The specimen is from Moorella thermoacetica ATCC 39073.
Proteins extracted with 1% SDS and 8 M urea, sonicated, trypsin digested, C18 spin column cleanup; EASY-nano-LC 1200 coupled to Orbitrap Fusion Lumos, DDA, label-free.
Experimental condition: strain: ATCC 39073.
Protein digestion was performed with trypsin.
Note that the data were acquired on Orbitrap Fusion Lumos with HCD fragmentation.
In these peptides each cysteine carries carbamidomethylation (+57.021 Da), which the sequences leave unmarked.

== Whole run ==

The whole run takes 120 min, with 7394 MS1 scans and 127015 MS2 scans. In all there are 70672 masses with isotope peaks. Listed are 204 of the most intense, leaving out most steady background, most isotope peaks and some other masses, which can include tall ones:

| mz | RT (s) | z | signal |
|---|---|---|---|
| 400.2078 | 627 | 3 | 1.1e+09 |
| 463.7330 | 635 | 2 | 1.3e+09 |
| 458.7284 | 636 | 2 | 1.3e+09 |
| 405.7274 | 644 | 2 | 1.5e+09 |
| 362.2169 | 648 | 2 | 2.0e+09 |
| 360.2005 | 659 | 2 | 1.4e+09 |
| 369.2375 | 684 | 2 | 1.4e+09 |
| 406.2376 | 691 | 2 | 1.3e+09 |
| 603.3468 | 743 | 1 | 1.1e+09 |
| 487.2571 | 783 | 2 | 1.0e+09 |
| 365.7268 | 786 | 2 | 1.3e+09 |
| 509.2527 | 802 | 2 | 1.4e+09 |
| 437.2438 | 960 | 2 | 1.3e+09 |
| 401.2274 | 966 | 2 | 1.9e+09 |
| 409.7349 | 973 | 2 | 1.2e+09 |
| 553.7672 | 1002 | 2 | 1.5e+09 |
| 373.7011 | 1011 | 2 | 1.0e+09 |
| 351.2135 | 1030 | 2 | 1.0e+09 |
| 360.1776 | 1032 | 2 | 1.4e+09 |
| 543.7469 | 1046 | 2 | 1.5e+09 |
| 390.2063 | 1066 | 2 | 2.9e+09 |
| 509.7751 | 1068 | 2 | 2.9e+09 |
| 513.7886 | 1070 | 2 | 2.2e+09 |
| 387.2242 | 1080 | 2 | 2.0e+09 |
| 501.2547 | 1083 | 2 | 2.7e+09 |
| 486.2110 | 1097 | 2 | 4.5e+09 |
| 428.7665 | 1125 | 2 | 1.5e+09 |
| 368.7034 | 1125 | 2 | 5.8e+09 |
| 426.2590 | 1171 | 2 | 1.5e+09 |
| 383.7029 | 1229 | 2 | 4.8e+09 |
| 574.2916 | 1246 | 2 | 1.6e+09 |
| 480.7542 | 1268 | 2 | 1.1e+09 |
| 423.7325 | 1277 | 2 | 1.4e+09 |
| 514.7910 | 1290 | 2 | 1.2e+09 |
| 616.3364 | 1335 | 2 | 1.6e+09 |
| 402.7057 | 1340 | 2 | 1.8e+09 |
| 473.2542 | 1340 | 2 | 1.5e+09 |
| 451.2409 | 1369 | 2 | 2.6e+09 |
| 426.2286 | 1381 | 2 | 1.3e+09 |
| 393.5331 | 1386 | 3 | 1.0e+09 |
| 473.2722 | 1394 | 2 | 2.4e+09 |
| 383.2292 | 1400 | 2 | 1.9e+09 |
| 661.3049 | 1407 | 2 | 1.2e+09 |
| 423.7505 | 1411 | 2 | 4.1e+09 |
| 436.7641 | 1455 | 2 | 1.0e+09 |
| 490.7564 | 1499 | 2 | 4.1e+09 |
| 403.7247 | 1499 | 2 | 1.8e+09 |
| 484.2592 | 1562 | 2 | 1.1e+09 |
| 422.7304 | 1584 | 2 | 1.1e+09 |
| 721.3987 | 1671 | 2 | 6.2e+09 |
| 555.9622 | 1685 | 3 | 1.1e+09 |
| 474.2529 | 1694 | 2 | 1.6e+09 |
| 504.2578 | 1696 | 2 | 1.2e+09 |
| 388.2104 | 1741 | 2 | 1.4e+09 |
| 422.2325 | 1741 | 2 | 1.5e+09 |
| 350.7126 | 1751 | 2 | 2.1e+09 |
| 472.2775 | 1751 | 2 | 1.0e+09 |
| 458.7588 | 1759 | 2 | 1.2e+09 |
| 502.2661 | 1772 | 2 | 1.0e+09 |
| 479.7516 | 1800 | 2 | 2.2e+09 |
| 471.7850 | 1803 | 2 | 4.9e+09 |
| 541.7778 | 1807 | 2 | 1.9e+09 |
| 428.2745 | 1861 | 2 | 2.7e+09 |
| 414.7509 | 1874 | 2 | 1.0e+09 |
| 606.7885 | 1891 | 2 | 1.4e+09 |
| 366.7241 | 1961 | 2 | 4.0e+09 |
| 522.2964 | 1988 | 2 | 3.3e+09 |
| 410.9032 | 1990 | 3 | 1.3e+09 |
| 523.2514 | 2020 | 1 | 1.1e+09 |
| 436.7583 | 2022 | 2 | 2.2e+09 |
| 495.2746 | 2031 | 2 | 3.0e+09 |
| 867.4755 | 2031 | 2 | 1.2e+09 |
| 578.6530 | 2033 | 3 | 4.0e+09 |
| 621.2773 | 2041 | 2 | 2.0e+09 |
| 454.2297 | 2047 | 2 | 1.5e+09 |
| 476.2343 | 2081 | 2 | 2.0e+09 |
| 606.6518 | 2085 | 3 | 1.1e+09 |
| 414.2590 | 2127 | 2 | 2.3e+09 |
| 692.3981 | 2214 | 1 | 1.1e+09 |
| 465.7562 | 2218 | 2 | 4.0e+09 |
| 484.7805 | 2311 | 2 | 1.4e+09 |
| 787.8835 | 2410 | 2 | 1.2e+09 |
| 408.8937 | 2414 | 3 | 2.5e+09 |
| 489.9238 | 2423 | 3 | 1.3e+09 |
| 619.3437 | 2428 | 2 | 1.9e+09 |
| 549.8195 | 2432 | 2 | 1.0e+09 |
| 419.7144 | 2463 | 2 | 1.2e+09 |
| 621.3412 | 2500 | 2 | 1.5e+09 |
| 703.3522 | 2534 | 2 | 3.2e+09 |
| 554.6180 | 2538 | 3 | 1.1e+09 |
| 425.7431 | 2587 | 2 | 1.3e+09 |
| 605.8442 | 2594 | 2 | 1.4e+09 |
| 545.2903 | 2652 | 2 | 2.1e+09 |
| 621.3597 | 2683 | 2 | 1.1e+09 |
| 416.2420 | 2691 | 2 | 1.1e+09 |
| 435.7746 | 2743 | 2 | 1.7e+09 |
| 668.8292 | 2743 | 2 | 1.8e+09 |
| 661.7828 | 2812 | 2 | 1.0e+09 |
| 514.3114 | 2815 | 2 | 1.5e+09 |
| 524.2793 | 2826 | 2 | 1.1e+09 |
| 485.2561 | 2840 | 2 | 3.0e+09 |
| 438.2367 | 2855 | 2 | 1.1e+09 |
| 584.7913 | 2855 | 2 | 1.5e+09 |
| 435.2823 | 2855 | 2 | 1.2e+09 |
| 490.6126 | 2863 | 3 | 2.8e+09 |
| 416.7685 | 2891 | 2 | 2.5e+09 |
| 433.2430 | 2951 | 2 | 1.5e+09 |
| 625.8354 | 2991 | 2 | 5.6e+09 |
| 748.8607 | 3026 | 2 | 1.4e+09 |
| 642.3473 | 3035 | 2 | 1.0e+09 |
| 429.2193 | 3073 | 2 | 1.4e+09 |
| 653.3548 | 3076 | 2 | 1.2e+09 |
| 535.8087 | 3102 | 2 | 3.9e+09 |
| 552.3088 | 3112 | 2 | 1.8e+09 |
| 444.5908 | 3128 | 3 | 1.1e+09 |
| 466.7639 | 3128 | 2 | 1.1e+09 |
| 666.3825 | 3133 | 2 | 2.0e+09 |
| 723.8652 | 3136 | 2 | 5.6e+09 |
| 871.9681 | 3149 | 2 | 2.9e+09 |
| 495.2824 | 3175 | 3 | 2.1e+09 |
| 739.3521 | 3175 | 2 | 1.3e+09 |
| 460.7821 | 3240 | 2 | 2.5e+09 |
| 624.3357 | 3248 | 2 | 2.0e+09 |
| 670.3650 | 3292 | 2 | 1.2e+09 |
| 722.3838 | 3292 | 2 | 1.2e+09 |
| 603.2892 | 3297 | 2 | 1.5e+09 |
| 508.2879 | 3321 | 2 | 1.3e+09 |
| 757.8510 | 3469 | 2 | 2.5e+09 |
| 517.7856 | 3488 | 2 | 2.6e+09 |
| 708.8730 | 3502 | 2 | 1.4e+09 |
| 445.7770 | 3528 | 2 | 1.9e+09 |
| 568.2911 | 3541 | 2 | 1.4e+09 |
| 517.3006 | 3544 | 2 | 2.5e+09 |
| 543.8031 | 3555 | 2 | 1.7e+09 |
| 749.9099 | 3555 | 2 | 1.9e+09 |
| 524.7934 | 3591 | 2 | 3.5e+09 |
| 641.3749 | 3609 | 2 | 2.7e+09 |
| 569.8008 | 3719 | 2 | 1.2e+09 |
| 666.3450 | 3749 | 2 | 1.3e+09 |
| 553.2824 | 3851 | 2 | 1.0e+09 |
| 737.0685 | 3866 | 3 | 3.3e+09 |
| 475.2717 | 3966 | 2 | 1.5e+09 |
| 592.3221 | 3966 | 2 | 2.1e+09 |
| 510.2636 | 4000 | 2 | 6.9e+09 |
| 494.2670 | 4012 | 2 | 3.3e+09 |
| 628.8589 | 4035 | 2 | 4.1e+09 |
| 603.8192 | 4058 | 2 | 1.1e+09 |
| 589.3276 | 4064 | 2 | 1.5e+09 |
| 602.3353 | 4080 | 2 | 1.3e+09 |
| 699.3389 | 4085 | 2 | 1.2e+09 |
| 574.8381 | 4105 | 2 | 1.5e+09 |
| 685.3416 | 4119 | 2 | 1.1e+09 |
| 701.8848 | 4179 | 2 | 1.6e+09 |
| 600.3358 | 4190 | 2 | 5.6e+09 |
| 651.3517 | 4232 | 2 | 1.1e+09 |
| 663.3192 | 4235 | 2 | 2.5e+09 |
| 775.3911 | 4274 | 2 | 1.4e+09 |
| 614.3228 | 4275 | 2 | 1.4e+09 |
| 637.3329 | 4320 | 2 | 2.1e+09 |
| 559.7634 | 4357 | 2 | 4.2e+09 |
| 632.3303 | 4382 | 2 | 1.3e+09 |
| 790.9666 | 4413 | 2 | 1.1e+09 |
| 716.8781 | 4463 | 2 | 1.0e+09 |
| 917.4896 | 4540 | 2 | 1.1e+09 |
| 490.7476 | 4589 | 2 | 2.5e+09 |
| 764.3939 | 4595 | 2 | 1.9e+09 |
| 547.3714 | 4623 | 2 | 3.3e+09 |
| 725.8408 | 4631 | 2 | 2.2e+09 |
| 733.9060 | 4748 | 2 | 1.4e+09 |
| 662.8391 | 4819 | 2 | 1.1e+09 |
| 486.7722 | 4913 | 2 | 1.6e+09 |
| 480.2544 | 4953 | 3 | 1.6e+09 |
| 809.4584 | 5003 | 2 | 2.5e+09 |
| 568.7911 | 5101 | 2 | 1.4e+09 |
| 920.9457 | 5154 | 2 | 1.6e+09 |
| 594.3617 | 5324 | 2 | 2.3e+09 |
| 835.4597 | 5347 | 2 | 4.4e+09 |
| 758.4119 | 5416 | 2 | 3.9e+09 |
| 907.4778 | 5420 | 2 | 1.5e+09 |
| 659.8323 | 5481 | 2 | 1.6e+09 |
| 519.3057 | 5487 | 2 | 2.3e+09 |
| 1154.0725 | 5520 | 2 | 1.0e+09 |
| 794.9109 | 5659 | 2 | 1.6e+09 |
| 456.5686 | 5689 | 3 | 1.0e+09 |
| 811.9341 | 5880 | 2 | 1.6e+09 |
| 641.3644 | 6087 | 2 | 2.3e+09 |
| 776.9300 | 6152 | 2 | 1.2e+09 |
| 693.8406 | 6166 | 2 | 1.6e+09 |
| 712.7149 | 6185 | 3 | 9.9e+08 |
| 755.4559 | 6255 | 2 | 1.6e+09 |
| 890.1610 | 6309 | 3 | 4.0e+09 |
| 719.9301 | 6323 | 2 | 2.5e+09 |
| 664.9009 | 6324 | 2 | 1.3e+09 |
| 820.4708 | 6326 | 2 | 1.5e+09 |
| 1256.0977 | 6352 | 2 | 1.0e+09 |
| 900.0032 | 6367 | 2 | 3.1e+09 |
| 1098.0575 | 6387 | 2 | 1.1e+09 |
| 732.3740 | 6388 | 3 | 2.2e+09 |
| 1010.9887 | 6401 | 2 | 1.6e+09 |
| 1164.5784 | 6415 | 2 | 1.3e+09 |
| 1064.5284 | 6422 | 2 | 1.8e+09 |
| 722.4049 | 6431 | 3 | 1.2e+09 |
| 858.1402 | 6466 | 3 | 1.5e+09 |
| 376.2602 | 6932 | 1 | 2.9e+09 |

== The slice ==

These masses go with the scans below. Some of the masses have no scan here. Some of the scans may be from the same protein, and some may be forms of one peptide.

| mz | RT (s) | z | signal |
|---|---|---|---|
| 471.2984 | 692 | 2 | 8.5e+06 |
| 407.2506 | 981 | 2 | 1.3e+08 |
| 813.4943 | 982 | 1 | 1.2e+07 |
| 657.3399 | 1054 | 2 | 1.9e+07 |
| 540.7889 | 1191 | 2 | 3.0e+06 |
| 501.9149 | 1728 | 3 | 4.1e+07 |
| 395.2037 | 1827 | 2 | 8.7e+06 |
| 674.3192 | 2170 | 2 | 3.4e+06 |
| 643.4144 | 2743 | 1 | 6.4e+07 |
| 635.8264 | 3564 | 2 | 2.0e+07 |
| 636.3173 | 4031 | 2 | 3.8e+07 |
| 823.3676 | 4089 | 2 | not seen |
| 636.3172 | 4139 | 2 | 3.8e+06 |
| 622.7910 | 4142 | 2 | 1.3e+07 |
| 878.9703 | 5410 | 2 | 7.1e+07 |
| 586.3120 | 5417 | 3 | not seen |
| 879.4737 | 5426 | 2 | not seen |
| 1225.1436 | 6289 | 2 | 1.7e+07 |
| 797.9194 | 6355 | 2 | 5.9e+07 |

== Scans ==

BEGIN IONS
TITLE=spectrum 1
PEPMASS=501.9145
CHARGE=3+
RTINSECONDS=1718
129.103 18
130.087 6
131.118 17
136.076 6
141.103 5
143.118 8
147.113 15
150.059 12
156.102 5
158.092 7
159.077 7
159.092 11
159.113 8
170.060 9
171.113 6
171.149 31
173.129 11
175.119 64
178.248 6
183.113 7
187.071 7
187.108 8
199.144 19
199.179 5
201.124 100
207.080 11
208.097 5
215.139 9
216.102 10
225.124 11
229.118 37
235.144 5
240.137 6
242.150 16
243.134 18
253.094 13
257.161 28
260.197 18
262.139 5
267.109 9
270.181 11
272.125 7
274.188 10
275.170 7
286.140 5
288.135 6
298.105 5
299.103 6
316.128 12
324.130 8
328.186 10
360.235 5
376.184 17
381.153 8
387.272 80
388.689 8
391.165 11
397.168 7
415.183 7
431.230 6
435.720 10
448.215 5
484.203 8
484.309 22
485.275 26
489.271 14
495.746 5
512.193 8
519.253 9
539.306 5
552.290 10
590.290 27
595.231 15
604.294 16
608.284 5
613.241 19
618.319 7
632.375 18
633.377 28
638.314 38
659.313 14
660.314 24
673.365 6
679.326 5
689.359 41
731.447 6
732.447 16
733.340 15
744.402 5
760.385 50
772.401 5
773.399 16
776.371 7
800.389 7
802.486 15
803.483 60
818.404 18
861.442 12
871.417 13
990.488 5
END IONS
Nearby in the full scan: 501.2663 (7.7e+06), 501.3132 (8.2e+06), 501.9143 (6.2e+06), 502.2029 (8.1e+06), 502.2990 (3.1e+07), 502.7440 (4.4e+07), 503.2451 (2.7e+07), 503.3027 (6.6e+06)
Annotation: 158.092 y1-NH3, 175.119 y1, 201.124 a2, 229.118 b2, 286.140 b3, 360.235 y3, 415.183 internal GDLE, 431.230 y7 2+, 489.271 y4, 495.746 y8 2+, 552.290 y9 2+, 618.319 y5, 638.314 y11 2+, 733.340 y6, 861.442 y7, 990.488 y8
Possible sequences: {"DIGDLEKDEEGKR": 0.99}

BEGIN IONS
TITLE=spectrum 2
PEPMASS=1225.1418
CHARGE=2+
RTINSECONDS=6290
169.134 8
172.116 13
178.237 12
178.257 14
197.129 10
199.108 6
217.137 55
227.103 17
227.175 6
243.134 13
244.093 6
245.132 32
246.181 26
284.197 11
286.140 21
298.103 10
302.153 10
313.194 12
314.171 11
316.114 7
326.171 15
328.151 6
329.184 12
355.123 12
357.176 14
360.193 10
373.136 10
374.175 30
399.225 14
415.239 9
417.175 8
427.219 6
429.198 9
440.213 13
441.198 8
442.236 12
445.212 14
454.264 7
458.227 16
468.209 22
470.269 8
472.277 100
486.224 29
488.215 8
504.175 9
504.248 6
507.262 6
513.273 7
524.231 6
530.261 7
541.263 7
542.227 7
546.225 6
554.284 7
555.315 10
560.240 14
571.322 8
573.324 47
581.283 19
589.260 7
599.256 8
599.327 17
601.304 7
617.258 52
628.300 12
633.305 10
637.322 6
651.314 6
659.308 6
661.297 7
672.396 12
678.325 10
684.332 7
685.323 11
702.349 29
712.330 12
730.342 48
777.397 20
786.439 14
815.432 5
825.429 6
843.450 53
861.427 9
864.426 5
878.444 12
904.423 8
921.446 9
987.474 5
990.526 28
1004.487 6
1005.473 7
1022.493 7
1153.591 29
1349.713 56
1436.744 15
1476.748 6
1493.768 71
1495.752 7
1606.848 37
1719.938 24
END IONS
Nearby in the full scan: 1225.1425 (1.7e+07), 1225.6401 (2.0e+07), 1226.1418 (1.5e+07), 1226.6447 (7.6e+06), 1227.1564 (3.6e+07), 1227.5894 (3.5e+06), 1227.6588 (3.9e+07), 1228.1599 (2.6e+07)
Annotation: 169.134 internal PV-CO, 197.129 internal PV, 199.108 internal TP, 217.137 a2, 227.103 internal PE, 227.175 internal II, 243.134 internal IE, 244.093 internal ADG, 245.132 b2, 246.181 y2, 284.197 internal GII, 286.140 internal DGI, 298.103 internal EAD-H2O, 314.171 internal IEA, 316.114 internal EAD, 326.171 internal PEV, 328.151 internal TPE, 357.176 internal ADGI, 360.193 internal PVY, 373.136 internal EADG, 374.175 b3, 399.225 internal DGII, 427.219 internal VTPE, 429.198 internal IEAD, 445.212 b4, 454.264 y4-H2O, 472.277 y4, 507.262 internal PVYF, 542.227 b5-H2O, 555.315 y5-H2O, 560.240 b5, 573.324 y5, 599.256 b6-H2O, 617.258 b6, 672.396 y6, 678.325 internal PVYFGN, 702.349 a7, 712.330 b7-H2O, 730.342 b7, 786.439 y7, 843.450 y8, 990.526 y9, 1153.591 y10, 1349.713 y12, 1436.744 y13, 1476.748 y14-NH3, 1493.768 y14, 1719.938 y16
Possible sequences: {"MIEADGIIIGSPVYFGNVTPEVK": 0.99}

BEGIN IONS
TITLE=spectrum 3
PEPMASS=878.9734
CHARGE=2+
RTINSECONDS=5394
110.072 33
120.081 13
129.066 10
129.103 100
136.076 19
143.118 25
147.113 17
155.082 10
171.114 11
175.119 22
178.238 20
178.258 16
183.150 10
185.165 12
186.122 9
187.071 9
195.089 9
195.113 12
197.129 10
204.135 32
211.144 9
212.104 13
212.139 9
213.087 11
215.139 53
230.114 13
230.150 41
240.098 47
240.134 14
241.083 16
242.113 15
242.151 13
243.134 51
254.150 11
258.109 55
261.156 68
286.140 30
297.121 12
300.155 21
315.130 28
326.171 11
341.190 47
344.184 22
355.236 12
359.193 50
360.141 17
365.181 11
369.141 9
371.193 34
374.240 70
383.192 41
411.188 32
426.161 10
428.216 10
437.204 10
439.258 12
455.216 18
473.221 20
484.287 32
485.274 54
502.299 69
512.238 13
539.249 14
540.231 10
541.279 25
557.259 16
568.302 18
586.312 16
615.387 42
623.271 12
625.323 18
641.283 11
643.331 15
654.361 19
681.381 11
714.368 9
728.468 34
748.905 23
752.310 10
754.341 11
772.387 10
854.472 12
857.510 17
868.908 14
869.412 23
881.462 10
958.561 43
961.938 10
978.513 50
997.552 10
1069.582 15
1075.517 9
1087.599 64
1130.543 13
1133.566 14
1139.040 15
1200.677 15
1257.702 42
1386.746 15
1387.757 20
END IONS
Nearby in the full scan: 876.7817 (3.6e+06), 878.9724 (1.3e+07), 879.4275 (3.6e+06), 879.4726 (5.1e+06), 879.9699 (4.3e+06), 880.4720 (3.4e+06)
Annotation: 129.103 y1-H2O, 147.113 y1, 186.122 y2-H2O, 204.135 y2, 215.139 a2, 243.134 b2, 261.156 y3, 297.121 internal QEG-H2O, 300.155 internal EGI, 315.130 internal QEG, 326.171 internal IET-H2O, 344.184 internal IET, 355.236 internal LIQ, 360.141 internal ETE, 371.193 b3, 374.240 y4, 428.216 internal QEGI, 473.221 internal IETE, 485.274 y5-NH3, 502.299 y5, 539.249 b5-H2O, 540.231 b5-NH3, 557.259 b5, 615.387 y6, 728.468 y7, 748.905 y14-H2O 2+, 857.510 y8, 958.561 y9, 1069.582 y10-H2O, 1087.599 y10, 1200.677 y11, 1257.702 y12, 1386.746 y13, 1387.757 y13 isotope
Possible sequences: {"LEQEGIETELIQLGGK": 0.99}

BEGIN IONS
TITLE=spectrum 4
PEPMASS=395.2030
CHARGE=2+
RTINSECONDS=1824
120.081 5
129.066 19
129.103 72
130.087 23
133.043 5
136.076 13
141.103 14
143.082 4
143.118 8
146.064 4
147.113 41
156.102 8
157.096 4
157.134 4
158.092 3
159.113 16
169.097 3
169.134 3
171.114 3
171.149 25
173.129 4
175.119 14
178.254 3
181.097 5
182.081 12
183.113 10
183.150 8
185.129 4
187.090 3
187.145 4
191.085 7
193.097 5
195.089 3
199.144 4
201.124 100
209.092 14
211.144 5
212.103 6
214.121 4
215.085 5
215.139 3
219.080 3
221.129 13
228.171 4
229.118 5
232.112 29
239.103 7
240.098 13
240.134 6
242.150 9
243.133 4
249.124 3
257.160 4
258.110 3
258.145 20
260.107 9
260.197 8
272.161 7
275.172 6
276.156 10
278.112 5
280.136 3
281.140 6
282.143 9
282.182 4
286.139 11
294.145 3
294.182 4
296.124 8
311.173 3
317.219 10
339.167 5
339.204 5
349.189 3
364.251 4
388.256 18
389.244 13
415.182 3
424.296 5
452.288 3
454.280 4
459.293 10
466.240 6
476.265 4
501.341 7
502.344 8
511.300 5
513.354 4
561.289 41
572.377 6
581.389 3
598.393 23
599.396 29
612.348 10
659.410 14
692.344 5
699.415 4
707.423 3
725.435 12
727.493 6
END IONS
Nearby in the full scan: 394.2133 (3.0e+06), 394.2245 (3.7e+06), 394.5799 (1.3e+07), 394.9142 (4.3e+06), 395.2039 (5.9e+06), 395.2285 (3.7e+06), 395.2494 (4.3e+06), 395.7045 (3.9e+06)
Compared with scan 1, this peptide measures about 714.33 Da lighter. Shared peaks include that scan's b2 and b3. Shifted by that mass: scan 1's y7 to 147.113 (y1 here), y8 to 276.156 (y2 here).
Annotation: 129.103 y1-H2O, 130.087 y1-NH3, 147.113 y1, 201.124 a2, 229.118 b2, 258.145 a3, 276.156 y2, 286.139 b3, 389.244 y3, 415.182 internal GDLE, 561.289 y5
Possible sequences: {"DIGDLEK": 0.55, "anything else": 0.45}
Probable co-eluting peptide: VVCVLTGHGLK [z=3] - 199.144 b2, 260.197 y2, 317.219 y3, 454.280 y4, 511.300 y5, 612.348 y6, 725.435 y7

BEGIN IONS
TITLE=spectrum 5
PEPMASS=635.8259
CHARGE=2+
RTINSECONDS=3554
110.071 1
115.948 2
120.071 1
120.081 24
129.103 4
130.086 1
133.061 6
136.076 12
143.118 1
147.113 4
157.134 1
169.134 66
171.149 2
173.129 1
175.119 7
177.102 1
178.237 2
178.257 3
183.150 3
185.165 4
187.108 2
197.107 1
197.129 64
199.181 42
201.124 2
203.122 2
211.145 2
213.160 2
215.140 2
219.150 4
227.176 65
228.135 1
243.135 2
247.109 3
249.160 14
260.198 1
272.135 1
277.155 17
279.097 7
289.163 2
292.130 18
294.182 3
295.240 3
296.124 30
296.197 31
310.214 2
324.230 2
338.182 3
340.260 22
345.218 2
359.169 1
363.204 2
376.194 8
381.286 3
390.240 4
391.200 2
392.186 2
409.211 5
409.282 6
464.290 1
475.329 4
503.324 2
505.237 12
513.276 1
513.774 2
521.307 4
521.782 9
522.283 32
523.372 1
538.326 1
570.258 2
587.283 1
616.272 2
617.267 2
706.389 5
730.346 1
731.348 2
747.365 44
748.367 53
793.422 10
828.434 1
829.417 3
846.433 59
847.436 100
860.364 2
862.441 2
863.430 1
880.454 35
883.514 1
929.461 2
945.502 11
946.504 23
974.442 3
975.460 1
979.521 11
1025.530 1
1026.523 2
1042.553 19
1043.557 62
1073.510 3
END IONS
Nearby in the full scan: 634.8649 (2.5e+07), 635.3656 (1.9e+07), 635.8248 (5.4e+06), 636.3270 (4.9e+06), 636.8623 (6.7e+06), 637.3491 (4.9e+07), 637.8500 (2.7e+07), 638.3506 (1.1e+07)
Annotation: 120.081 immonium F, 129.103 y1-H2O, 130.086 y1-NH3, 147.113 y1, 277.155 y2-NH3, 292.130 b3, 294.182 y2, 363.204 a4, 390.240 y3-NH3, 391.200 b4, 464.290 y4, 521.307 y5, 706.389 y7, 793.422 y8, 862.441 y9-H2O, 863.430 y9-NH3, 880.454 y9, 979.521 y10
Possible sequences: {"SGFVSSANGGLFK": 0.90}
Probable co-eluting peptide: LLPVVIEESNR [z=2] - 175.119 y1, 227.176 b2, 289.163 y2, 324.230 b3, 376.194 y3, 505.237 y4, 747.365 y6, 846.433 y7, 945.502 y8, 1042.553 y9

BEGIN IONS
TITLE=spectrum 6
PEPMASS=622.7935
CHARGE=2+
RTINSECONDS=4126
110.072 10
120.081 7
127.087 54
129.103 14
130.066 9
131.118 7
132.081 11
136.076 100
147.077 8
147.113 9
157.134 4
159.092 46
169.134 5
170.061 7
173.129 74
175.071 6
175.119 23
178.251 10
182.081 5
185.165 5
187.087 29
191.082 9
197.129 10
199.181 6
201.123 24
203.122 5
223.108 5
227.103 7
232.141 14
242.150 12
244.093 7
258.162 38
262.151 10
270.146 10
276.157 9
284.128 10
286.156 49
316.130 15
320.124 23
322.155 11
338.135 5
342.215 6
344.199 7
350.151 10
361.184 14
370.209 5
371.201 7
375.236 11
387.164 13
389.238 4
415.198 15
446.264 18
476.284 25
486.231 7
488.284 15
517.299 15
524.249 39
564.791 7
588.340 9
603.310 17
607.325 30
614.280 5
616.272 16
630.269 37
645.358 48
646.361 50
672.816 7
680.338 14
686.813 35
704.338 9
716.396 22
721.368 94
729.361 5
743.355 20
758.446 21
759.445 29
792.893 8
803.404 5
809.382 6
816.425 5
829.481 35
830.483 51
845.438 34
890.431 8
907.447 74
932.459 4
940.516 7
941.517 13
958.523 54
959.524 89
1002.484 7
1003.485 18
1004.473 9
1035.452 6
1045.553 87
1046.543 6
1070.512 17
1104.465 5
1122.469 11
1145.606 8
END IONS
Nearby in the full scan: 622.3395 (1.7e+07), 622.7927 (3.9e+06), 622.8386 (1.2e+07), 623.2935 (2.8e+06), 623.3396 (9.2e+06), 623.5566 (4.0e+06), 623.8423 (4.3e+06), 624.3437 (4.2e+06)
Annotation: 136.076 immonium Y, 147.077 a2, 159.092 immonium W, 175.071 b2, 175.119 y1, 262.151 y2, 320.124 b3-H2O, 338.135 b3, 361.184 y6 2+, 375.236 y3, 476.284 y4, 607.325 y5, 614.280 prec-NH3 2+, 704.338 y6-NH3, 721.368 y6, 907.447 y7, 1070.512 y8
Possible sequences: {"SSYWNMTLSR": 0.99}

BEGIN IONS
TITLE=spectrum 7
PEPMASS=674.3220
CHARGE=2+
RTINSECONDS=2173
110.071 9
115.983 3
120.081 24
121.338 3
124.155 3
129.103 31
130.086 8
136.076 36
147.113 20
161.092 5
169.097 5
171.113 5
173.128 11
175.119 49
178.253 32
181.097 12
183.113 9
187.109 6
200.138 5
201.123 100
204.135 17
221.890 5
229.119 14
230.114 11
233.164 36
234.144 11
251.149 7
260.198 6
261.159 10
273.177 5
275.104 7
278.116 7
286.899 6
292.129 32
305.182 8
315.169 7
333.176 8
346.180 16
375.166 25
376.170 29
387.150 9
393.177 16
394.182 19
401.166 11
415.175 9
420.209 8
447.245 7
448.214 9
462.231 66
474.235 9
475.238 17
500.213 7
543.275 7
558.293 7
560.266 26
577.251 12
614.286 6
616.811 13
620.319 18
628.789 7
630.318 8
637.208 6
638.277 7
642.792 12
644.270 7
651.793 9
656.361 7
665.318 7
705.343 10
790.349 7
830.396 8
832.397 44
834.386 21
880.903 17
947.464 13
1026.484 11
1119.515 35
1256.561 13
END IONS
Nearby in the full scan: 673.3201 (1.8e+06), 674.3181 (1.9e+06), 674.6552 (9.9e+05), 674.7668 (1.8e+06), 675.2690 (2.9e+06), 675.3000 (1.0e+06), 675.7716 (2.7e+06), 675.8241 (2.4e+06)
Against scan 1, the neutral mass is about 156.09 Da lighter. Shared peaks include scan 1's b2. Shifted by that mass, divided by the ion's charge: scan 1's y4 to 333.176 (y3 here), y6 to 577.251 (y5 here), y7 to 705.343 (y6 here), y8 to 834.386 (y7 here), y9 2+ to 474.235 (y8 2+ here).
Annotation: 129.103 y1-H2O, 130.086 y1-NH3, 147.113 y1, 187.109 y2-NH3, 201.123 a2, 204.135 y2, 229.119 b2, 315.169 y3-H2O, 333.176 y3, 401.166 b4, 474.235 y8 2+, 560.266 y10 2+, 577.251 y5, 616.811 y11 2+, 665.318 prec-H2O 2+, 705.343 y6, 834.386 y7, 947.464 y8, 1119.515 y10
Possible sequences: {"DIGDLEKDEEGK": 0.90}

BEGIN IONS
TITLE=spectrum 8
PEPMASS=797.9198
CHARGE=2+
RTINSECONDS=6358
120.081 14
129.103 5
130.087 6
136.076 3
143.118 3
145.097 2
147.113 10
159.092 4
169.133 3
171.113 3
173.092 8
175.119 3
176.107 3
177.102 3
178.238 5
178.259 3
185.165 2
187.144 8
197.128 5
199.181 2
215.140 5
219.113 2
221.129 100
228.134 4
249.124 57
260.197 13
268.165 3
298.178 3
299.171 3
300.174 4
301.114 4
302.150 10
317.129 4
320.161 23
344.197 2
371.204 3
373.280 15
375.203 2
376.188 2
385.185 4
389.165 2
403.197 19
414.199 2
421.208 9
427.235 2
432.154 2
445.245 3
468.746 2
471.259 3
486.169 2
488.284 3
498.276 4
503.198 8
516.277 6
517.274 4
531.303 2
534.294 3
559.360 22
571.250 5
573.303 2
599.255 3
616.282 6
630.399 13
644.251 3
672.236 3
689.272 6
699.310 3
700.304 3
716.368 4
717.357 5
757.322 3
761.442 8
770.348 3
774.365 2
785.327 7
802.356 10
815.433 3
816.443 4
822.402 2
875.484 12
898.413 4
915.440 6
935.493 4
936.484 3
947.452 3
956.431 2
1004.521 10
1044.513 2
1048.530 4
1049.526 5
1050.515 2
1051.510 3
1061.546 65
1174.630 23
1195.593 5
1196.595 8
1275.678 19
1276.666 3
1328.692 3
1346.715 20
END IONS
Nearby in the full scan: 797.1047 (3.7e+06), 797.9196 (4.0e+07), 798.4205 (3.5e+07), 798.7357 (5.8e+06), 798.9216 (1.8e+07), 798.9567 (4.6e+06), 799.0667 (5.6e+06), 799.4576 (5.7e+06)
Annotation: 120.081 immonium F, 129.103 y1-H2O, 130.087 y1-NH3, 143.118 internal LG-CO, 145.097 internal AT-CO, 147.113 y1, 159.092 immonium W, 171.113 internal LG, 173.092 internal AT, 187.144 internal TL-CO, 197.128 internal TL-H2O, 215.140 internal TL, 219.113 internal FA, 221.129 a2, 249.124 b2, 260.197 y2, 300.174 internal WL, 301.114 internal GEN, 302.150 b3-H2O, 317.129 internal NMA, 320.161 b3, 373.280 y3, 389.165 internal MAW, 403.197 b4-H2O, 414.199 internal LGEN, 421.208 b4, 432.154 internal GENM, 516.277 b5-H2O, 534.294 b5, 559.360 y4, 573.303 b6-H2O, 630.399 y5, 761.442 y6, 875.484 y7, 1004.521 y8, 1044.513 y9-NH3, 1061.546 y9, 1174.630 y10, 1275.678 y11, 1346.715 y12
Possible sequences: {"TFATLGENMAWLLK": 0.99}

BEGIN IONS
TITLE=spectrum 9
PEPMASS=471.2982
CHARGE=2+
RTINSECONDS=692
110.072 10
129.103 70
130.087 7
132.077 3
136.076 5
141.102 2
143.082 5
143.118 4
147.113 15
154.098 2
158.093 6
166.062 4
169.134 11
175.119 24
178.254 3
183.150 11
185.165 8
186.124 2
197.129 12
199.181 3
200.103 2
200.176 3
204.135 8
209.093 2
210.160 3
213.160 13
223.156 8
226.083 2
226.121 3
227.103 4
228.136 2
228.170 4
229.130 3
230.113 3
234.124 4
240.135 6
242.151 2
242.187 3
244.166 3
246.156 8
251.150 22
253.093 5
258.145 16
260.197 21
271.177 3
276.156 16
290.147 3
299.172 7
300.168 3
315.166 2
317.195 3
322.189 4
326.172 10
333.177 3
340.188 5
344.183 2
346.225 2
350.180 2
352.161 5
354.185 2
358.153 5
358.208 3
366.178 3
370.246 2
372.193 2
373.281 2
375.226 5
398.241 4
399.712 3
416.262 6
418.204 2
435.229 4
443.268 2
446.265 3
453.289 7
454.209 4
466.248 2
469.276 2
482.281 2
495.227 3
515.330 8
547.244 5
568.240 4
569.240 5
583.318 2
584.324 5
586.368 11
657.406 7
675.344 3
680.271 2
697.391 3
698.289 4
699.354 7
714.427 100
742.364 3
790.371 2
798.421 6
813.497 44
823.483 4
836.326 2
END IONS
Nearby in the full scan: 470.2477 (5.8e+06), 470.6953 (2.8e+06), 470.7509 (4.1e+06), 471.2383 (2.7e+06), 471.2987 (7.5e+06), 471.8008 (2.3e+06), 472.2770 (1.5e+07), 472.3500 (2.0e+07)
Annotation: 158.093 y1-NH3, 175.119 y1, 200.103 internal GAA, 200.176 a2, 210.160 b2-H2O, 228.136 internal VGA, 228.170 b2, 229.130 y2-NH3, 242.151 internal AAV, 246.156 y2, 299.172 internal VGAA, 300.168 y3-NH3, 317.195 y3, 416.262 y4, 515.330 y5, 586.368 y6, 657.406 y7, 714.427 y8, 813.497 y9
Possible sequences: {"KVGAAVVAAR": 0.99}

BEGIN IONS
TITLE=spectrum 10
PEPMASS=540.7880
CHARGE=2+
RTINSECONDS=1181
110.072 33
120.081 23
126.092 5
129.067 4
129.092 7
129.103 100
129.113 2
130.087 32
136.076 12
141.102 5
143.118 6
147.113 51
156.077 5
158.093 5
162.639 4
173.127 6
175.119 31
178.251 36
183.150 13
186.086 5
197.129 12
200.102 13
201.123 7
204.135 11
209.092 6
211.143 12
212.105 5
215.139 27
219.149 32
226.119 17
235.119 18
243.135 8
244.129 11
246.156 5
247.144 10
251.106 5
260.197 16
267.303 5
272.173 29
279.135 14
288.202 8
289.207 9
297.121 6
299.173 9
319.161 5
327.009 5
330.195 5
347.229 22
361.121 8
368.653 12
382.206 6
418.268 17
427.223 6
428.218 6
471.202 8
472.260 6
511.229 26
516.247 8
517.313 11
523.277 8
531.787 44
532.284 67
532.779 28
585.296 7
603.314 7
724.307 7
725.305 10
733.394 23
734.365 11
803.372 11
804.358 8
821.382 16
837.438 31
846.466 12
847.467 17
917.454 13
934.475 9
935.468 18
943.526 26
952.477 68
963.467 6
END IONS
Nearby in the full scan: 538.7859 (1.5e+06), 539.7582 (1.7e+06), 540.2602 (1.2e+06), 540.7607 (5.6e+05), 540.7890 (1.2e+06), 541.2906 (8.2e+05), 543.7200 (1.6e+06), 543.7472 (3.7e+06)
Annotation: 120.081 immonium F, 129.103 y1-H2O, 130.087 y1-NH3, 147.113 y1, 226.119 b2-H2O, 244.129 b2, 260.197 y2, 347.229 y3, 382.206 y7-NH3 2+, 418.268 y4, 516.247 b5, 531.787 prec-H2O 2+, 803.372 b8-H2O, 804.358 b8-NH3, 821.382 b8, 934.475 b9, 952.477 y9
Possible sequences: {"KN[Deamidated]GNTFASLK": 0.99}

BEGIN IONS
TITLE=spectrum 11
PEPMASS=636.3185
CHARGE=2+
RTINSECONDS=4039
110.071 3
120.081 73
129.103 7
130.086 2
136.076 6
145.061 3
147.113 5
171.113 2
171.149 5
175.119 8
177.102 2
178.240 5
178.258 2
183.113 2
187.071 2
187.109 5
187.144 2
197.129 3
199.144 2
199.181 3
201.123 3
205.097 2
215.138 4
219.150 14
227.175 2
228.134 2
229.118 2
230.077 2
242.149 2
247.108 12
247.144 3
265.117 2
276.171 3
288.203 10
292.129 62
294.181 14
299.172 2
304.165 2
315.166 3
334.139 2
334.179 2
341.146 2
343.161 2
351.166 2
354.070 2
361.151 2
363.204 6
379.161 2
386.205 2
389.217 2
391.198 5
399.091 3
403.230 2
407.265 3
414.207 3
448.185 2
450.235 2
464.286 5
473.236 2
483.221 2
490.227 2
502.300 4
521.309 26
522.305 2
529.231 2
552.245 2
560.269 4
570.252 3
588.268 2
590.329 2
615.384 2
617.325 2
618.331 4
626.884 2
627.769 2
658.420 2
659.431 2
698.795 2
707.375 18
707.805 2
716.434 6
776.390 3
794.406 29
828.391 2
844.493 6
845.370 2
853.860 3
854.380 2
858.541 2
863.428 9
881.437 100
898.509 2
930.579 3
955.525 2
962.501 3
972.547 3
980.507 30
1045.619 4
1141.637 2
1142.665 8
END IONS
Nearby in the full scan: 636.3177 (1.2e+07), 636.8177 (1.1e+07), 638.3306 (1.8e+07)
Against scan 5, the neutral mass is about 0.99 Da heavier. The peaks in common include that scan's b3, b4, y1, y2, y4 and y5. Moved by the same mass: scan 5's y7 to 707.375, y8 to 794.406, y9 to 881.437, y10 to 980.507.
Annotation: 120.081 immonium F, 129.103 y1-H2O, 130.086 y1-NH3, 145.061 b2, 147.113 y1, 171.113 internal GL, 177.102 internal GF-CO, 187.071 internal AN[Deamidated], 187.109 internal VS, 205.097 internal GF, 219.150 internal FV-CO, 228.134 internal GGL, 230.077 internal N[Deamidated]GG, 247.144 internal FV, 276.171 y2-H2O, 292.129 b3, 294.181 y2, 304.165 internal GFV, 334.179 internal FVS, 343.161 internal N[Deamidated]GGL, 363.204 a4, 391.198 b4, 407.265 y3, 464.286 y4, 521.309 y5, 707.375 y7, 776.390 y8-H2O, 794.406 y8, 863.428 y9-H2O, 881.437 y9, 962.501 y10-H2O, 980.507 y10
Possible sequences: {"SGFVSSAN[Deamidated]GGLFK": 0.95}

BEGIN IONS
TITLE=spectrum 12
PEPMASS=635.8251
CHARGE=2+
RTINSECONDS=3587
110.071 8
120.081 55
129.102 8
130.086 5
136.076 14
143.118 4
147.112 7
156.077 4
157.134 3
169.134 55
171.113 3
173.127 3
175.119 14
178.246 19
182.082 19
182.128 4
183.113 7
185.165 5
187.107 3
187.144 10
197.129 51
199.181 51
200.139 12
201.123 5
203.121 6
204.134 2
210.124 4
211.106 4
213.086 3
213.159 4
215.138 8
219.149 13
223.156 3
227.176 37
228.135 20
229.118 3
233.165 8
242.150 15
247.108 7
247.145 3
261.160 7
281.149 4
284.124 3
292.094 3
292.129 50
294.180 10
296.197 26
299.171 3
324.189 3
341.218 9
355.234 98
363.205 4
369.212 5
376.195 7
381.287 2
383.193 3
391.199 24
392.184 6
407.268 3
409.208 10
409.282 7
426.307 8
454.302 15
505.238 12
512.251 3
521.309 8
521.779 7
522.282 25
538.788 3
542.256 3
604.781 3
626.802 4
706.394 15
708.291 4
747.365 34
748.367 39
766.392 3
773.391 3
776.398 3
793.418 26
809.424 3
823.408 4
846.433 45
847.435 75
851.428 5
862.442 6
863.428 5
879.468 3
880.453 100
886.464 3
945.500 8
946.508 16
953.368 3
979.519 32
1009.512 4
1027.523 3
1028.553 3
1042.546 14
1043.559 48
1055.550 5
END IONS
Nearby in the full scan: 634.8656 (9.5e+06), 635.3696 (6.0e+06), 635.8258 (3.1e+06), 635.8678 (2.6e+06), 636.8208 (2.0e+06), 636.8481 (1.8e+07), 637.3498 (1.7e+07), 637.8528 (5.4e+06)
Same precursor as scan 5. The peaks in common include that scan's b4, y1, y2, y5, y7, y8, y9 and y10.
Annotation: 120.081 immonium F, 129.102 y1-H2O, 130.086 y1-NH3, 147.112 y1, 228.135 internal GGL, 292.129 b3, 294.180 y2, 363.205 a4, 391.199 b4, 407.268 y3, 521.309 y5, 706.394 y7, 776.398 y8-NH3, 793.418 y8, 862.442 y9-H2O, 863.428 y9-NH3, 880.453 y9, 979.519 y10
Possible sequences: {"SGFVSSANGGLFK": 0.99}
Probable co-eluting peptide: LLPVVIEESNR [z=2] - 175.119 y1, 227.176 b2, 376.195 y3, 505.238 y4, 747.365 y6, 846.433 y7, 945.500 y8, 1042.546 y9

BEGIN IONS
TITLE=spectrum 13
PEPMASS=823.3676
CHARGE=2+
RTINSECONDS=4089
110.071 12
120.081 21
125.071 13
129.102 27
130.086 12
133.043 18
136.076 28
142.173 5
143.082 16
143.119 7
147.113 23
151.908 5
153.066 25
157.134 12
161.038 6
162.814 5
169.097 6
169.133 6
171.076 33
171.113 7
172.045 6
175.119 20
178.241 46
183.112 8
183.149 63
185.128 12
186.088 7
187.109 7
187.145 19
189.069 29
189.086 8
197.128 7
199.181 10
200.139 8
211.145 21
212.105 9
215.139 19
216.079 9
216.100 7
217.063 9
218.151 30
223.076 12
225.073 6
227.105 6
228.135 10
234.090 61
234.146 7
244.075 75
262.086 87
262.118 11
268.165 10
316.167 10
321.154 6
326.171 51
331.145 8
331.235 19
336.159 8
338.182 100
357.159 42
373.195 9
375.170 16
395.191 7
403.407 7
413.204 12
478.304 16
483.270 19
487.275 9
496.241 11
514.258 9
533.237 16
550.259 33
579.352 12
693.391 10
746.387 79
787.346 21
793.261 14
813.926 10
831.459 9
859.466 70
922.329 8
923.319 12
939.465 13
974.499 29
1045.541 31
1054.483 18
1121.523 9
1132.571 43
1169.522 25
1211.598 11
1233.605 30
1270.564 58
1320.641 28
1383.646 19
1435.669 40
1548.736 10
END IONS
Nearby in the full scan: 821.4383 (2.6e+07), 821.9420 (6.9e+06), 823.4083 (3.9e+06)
Annotation: 120.081 immonium F, 129.102 y1-H2O, 130.086 y1-NH3, 133.043 a1, 147.113 y1, 200.139 y2-H2O, 218.151 y2, 234.090 a2, 244.075 b2-H2O, 262.086 b2, 331.235 y3, 357.159 b3-H2O, 375.170 b3, 478.304 y4, 579.352 y5, 693.391 y6, 939.465 y8, 1054.483 y9, 1169.522 y10, 1270.564 y11, 1383.646 y12
Possible sequences: {"CTITDDDMNTFIAK selected as M+1": 0.99}

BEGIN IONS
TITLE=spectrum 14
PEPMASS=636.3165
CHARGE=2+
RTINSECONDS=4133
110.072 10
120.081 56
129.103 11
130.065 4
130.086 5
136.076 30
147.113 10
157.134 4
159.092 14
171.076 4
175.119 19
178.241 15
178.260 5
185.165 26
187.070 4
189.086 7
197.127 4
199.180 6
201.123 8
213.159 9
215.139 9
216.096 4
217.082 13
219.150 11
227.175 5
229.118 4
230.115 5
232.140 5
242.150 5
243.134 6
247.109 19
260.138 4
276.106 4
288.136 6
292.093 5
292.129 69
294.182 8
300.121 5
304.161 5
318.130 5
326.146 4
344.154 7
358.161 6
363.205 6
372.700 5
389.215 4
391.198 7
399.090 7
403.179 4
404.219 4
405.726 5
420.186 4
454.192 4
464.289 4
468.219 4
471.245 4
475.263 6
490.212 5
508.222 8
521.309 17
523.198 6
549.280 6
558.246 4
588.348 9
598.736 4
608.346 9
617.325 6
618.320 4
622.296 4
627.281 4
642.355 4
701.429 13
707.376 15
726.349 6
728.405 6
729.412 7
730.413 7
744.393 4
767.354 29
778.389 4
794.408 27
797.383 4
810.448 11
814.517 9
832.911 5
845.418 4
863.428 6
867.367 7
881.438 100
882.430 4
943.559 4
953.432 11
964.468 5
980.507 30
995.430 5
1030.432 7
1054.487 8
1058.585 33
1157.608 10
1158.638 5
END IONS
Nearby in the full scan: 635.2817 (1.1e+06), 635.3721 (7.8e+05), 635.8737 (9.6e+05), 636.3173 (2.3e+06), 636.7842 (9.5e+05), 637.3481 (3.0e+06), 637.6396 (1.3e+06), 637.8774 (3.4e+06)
Same precursor as scan 11, but 2 min later. The peaks in common include that scan's y1, y2, y4, y5, y7, y8, y9 and y10.
Annotation: 120.081 immonium F, 129.103 y1-H2O, 130.086 y1-NH3, 147.113 y1, 292.129 b3, 294.182 y2, 363.205 a4, 391.198 b4, 464.289 y4, 521.309 y5, 707.376 y7, 794.408 y8, 863.428 y9-H2O, 881.438 y9, 980.507 y10
Possible sequences: {"SGFVSSAN[Deamidated]GGLFK": 0.95}

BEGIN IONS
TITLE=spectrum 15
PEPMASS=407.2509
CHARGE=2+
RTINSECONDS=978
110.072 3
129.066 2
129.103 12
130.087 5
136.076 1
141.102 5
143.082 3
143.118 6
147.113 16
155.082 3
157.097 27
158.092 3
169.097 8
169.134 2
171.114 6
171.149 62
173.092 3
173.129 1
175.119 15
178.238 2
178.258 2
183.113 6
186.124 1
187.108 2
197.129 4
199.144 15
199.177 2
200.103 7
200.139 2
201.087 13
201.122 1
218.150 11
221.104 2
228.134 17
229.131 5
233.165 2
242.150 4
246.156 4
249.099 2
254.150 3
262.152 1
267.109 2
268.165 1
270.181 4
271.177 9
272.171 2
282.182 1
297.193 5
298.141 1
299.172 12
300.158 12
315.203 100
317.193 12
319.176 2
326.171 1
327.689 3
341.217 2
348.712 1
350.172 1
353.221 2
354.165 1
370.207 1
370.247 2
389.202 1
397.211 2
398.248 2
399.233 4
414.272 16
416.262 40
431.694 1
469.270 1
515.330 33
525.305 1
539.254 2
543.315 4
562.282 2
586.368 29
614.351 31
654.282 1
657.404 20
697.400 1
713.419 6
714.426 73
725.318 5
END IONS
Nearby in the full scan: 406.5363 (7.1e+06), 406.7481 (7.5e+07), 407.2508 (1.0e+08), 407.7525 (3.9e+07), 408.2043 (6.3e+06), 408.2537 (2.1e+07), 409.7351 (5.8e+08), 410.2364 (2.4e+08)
Against scan 9, this peptide measures about 128.09 Da lighter. Recurring here: that scan's y1, y2, y3, y4, y5, y6, y7 and y8.
Annotation: 129.066 internal GA, 129.103 a2, 143.082 internal AA, 143.118 internal AV-CO, 157.097 b2, 158.092 y1-NH3, 171.114 internal AV, 175.119 y1, 200.103 internal GAA, 200.139 a3, 228.134 b3, 229.131 y2-NH3, 242.150 internal AAV, 246.156 y2, 271.177 a4, 299.172 b4, 317.193 y3, 341.217 internal AAVV, 398.248 prec-H2O 2+, 399.233 y4-NH3, 416.262 y4, 515.330 y5, 586.368 y6, 657.404 y7, 697.400 y8-NH3, 714.426 y8
Possible sequences: {"VGAAVVAAR": 0.99}
Probable co-eluting peptide: VVAEVPAK [z=2] - 147.113 y1, 199.144 b2, 218.150 y2, 270.181 b3, 315.203 y3, 414.272 y4, 543.315 y5, 614.351 y6, 713.419 y7

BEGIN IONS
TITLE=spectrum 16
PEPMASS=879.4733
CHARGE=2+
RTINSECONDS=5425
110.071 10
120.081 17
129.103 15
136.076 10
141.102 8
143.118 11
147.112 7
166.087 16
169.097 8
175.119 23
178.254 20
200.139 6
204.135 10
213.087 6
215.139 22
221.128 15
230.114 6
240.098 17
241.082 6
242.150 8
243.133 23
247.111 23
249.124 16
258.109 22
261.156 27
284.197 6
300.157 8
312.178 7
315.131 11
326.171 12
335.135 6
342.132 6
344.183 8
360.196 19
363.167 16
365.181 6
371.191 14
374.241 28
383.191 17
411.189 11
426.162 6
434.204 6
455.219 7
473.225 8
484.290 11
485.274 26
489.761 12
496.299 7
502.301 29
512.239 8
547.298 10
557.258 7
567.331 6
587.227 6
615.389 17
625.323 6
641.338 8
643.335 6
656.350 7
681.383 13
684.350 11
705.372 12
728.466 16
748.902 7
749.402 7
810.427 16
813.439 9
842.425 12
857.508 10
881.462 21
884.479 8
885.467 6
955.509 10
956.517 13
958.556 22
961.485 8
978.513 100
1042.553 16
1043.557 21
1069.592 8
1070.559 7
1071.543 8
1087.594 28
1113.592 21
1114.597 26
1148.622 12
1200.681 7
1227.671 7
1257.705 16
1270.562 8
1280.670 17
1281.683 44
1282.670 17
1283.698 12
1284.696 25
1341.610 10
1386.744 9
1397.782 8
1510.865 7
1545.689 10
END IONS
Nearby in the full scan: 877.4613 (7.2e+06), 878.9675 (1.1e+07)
Annotation: 129.103 y1-H2O, 147.112 y1, 204.135 y2, 215.139 a2, 243.133 b2, 261.156 y3, 300.157 internal EGI, 315.131 internal QEG, 326.171 internal IET-H2O, 344.183 internal IET, 371.191 b3, 374.241 y4, 473.225 internal IETE, 485.274 y5-NH3, 502.301 y5, 557.258 b5, 615.389 y6, 728.466 y7, 748.902 y14-H2O 2+, 749.402 y14-NH3 2+, 857.508 y8, 958.556 y9, 1069.592 y10-H2O, 1070.559 y10-NH3, 1087.594 y10, 1200.681 y11, 1257.705 y12, 1386.744 y13
Possible sequences: {"LEQEGIETELIQLGGK selected as M+1": 0.99}

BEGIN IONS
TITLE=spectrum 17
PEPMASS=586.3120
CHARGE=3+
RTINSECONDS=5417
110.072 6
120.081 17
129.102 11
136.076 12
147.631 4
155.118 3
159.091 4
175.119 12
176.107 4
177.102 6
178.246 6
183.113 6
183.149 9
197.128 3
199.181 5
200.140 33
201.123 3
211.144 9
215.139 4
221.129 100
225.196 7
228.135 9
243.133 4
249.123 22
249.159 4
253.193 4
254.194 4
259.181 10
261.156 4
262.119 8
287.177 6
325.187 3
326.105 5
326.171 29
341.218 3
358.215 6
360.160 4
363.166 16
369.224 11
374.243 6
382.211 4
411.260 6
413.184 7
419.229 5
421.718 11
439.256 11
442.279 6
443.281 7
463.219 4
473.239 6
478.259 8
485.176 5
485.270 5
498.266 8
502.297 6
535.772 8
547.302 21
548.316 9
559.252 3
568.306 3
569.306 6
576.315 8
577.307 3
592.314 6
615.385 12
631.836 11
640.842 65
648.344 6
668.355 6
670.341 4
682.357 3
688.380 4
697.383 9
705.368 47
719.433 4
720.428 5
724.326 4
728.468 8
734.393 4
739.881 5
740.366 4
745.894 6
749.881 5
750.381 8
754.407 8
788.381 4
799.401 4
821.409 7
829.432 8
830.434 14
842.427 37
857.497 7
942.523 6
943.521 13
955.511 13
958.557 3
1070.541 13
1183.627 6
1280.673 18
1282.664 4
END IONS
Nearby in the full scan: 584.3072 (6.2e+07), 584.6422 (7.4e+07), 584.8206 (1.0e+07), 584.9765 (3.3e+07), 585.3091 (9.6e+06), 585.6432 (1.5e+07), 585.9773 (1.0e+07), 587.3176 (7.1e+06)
The same neutral mass as scan 3, at another charge and at about the same time. The peaks in common include that scan's b2, y3, y4, y5, y6, y7, y8 and y9.
Annotation: 129.102 y1-H2O, 215.139 a2, 243.133 b2, 261.156 y3, 374.243 y4, 485.270 y5-NH3, 502.297 y5, 615.385 y6, 670.341 b6, 728.468 y7, 857.497 y8, 958.557 y9
Possible sequences: {"LEQEGIETELIQLGGK": 0.90}
Probable co-eluting peptide: TFNLPLDLHGTPFQR [z=3] - 175.119 y1, 249.123 b2, 363.166 b3, 547.302 y4, 648.344 y5, 705.368 y6, 842.427 y7, 955.511 y8, 1070.541 y9, 1183.627 y10, 1280.673 y11

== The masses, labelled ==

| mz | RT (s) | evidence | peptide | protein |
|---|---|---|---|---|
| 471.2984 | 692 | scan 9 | KVGAAVVAAR | NADPH-dependent FMN reductase (Q2RHL8) |
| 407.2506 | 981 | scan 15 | VGAAVVAAR | NADPH-dependent FMN reductase (Q2RHL8) |
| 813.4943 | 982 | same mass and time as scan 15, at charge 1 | VGAAVVAAR | NADPH-dependent FMN reductase (Q2RHL8) |
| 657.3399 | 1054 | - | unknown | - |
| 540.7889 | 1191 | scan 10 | KN[Deamidated]GNTFASLK | NADPH-dependent FMN reductase (Q2RHL8) |
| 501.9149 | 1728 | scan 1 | DIGDLEKDEEGKR | NADPH-dependent FMN reductase (Q2RHL8) |
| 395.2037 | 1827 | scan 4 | DIGDLEK (uncertain) | NADPH-dependent FMN reductase (Q2RHL8), if the peptide is right |
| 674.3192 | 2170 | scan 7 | DIGDLEKDEEGK | NADPH-dependent FMN reductase (Q2RHL8) |
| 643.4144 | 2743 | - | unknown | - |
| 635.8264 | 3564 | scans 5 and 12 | SGFVSSANGGLFK | NADPH-dependent FMN reductase (Q2RHL8) |
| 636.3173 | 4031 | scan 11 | SGFVSSAN[Deamidated]GGLFK | NADPH-dependent FMN reductase (Q2RHL8) |
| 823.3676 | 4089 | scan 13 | CTITDDDMNTFIAK selected as M+1 | NADPH-dependent FMN reductase (Q2RHL8) |
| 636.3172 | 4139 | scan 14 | SGFVSSAN[Deamidated]GGLFK | NADPH-dependent FMN reductase (Q2RHL8) |
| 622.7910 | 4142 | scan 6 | SSYWNMTLSR | NADPH-dependent FMN reductase (Q2RHL8) |
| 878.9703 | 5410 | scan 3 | LEQEGIETELIQLGGK | NADPH-dependent FMN reductase (Q2RHL8) |
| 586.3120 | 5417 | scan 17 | LEQEGIETELIQLGGK | NADPH-dependent FMN reductase (Q2RHL8) |
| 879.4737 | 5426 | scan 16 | LEQEGIETELIQLGGK selected as M+1 | NADPH-dependent FMN reductase (Q2RHL8) |
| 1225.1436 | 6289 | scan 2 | MIEADGIIIGSPVYFGNVTPEVK | NADPH-dependent FMN reductase (Q2RHL8) |
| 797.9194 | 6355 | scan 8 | TFATLGENMAWLLK | NADPH-dependent FMN reductase (Q2RHL8) |

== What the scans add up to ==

- Scans 1, 2, 3, 5, 6, 7, 8, 9, 10, 11, 12, 13, 14, 15, 16 and 17: 11 peptides of NADPH-dependent FMN reductase (Moth_1770, Q2RHL8). These scans cover residues 12-21, 27-42, 61-97, 103-115, 117-126 and 151-187 of its 190 residues. Scan 4 may belong here too.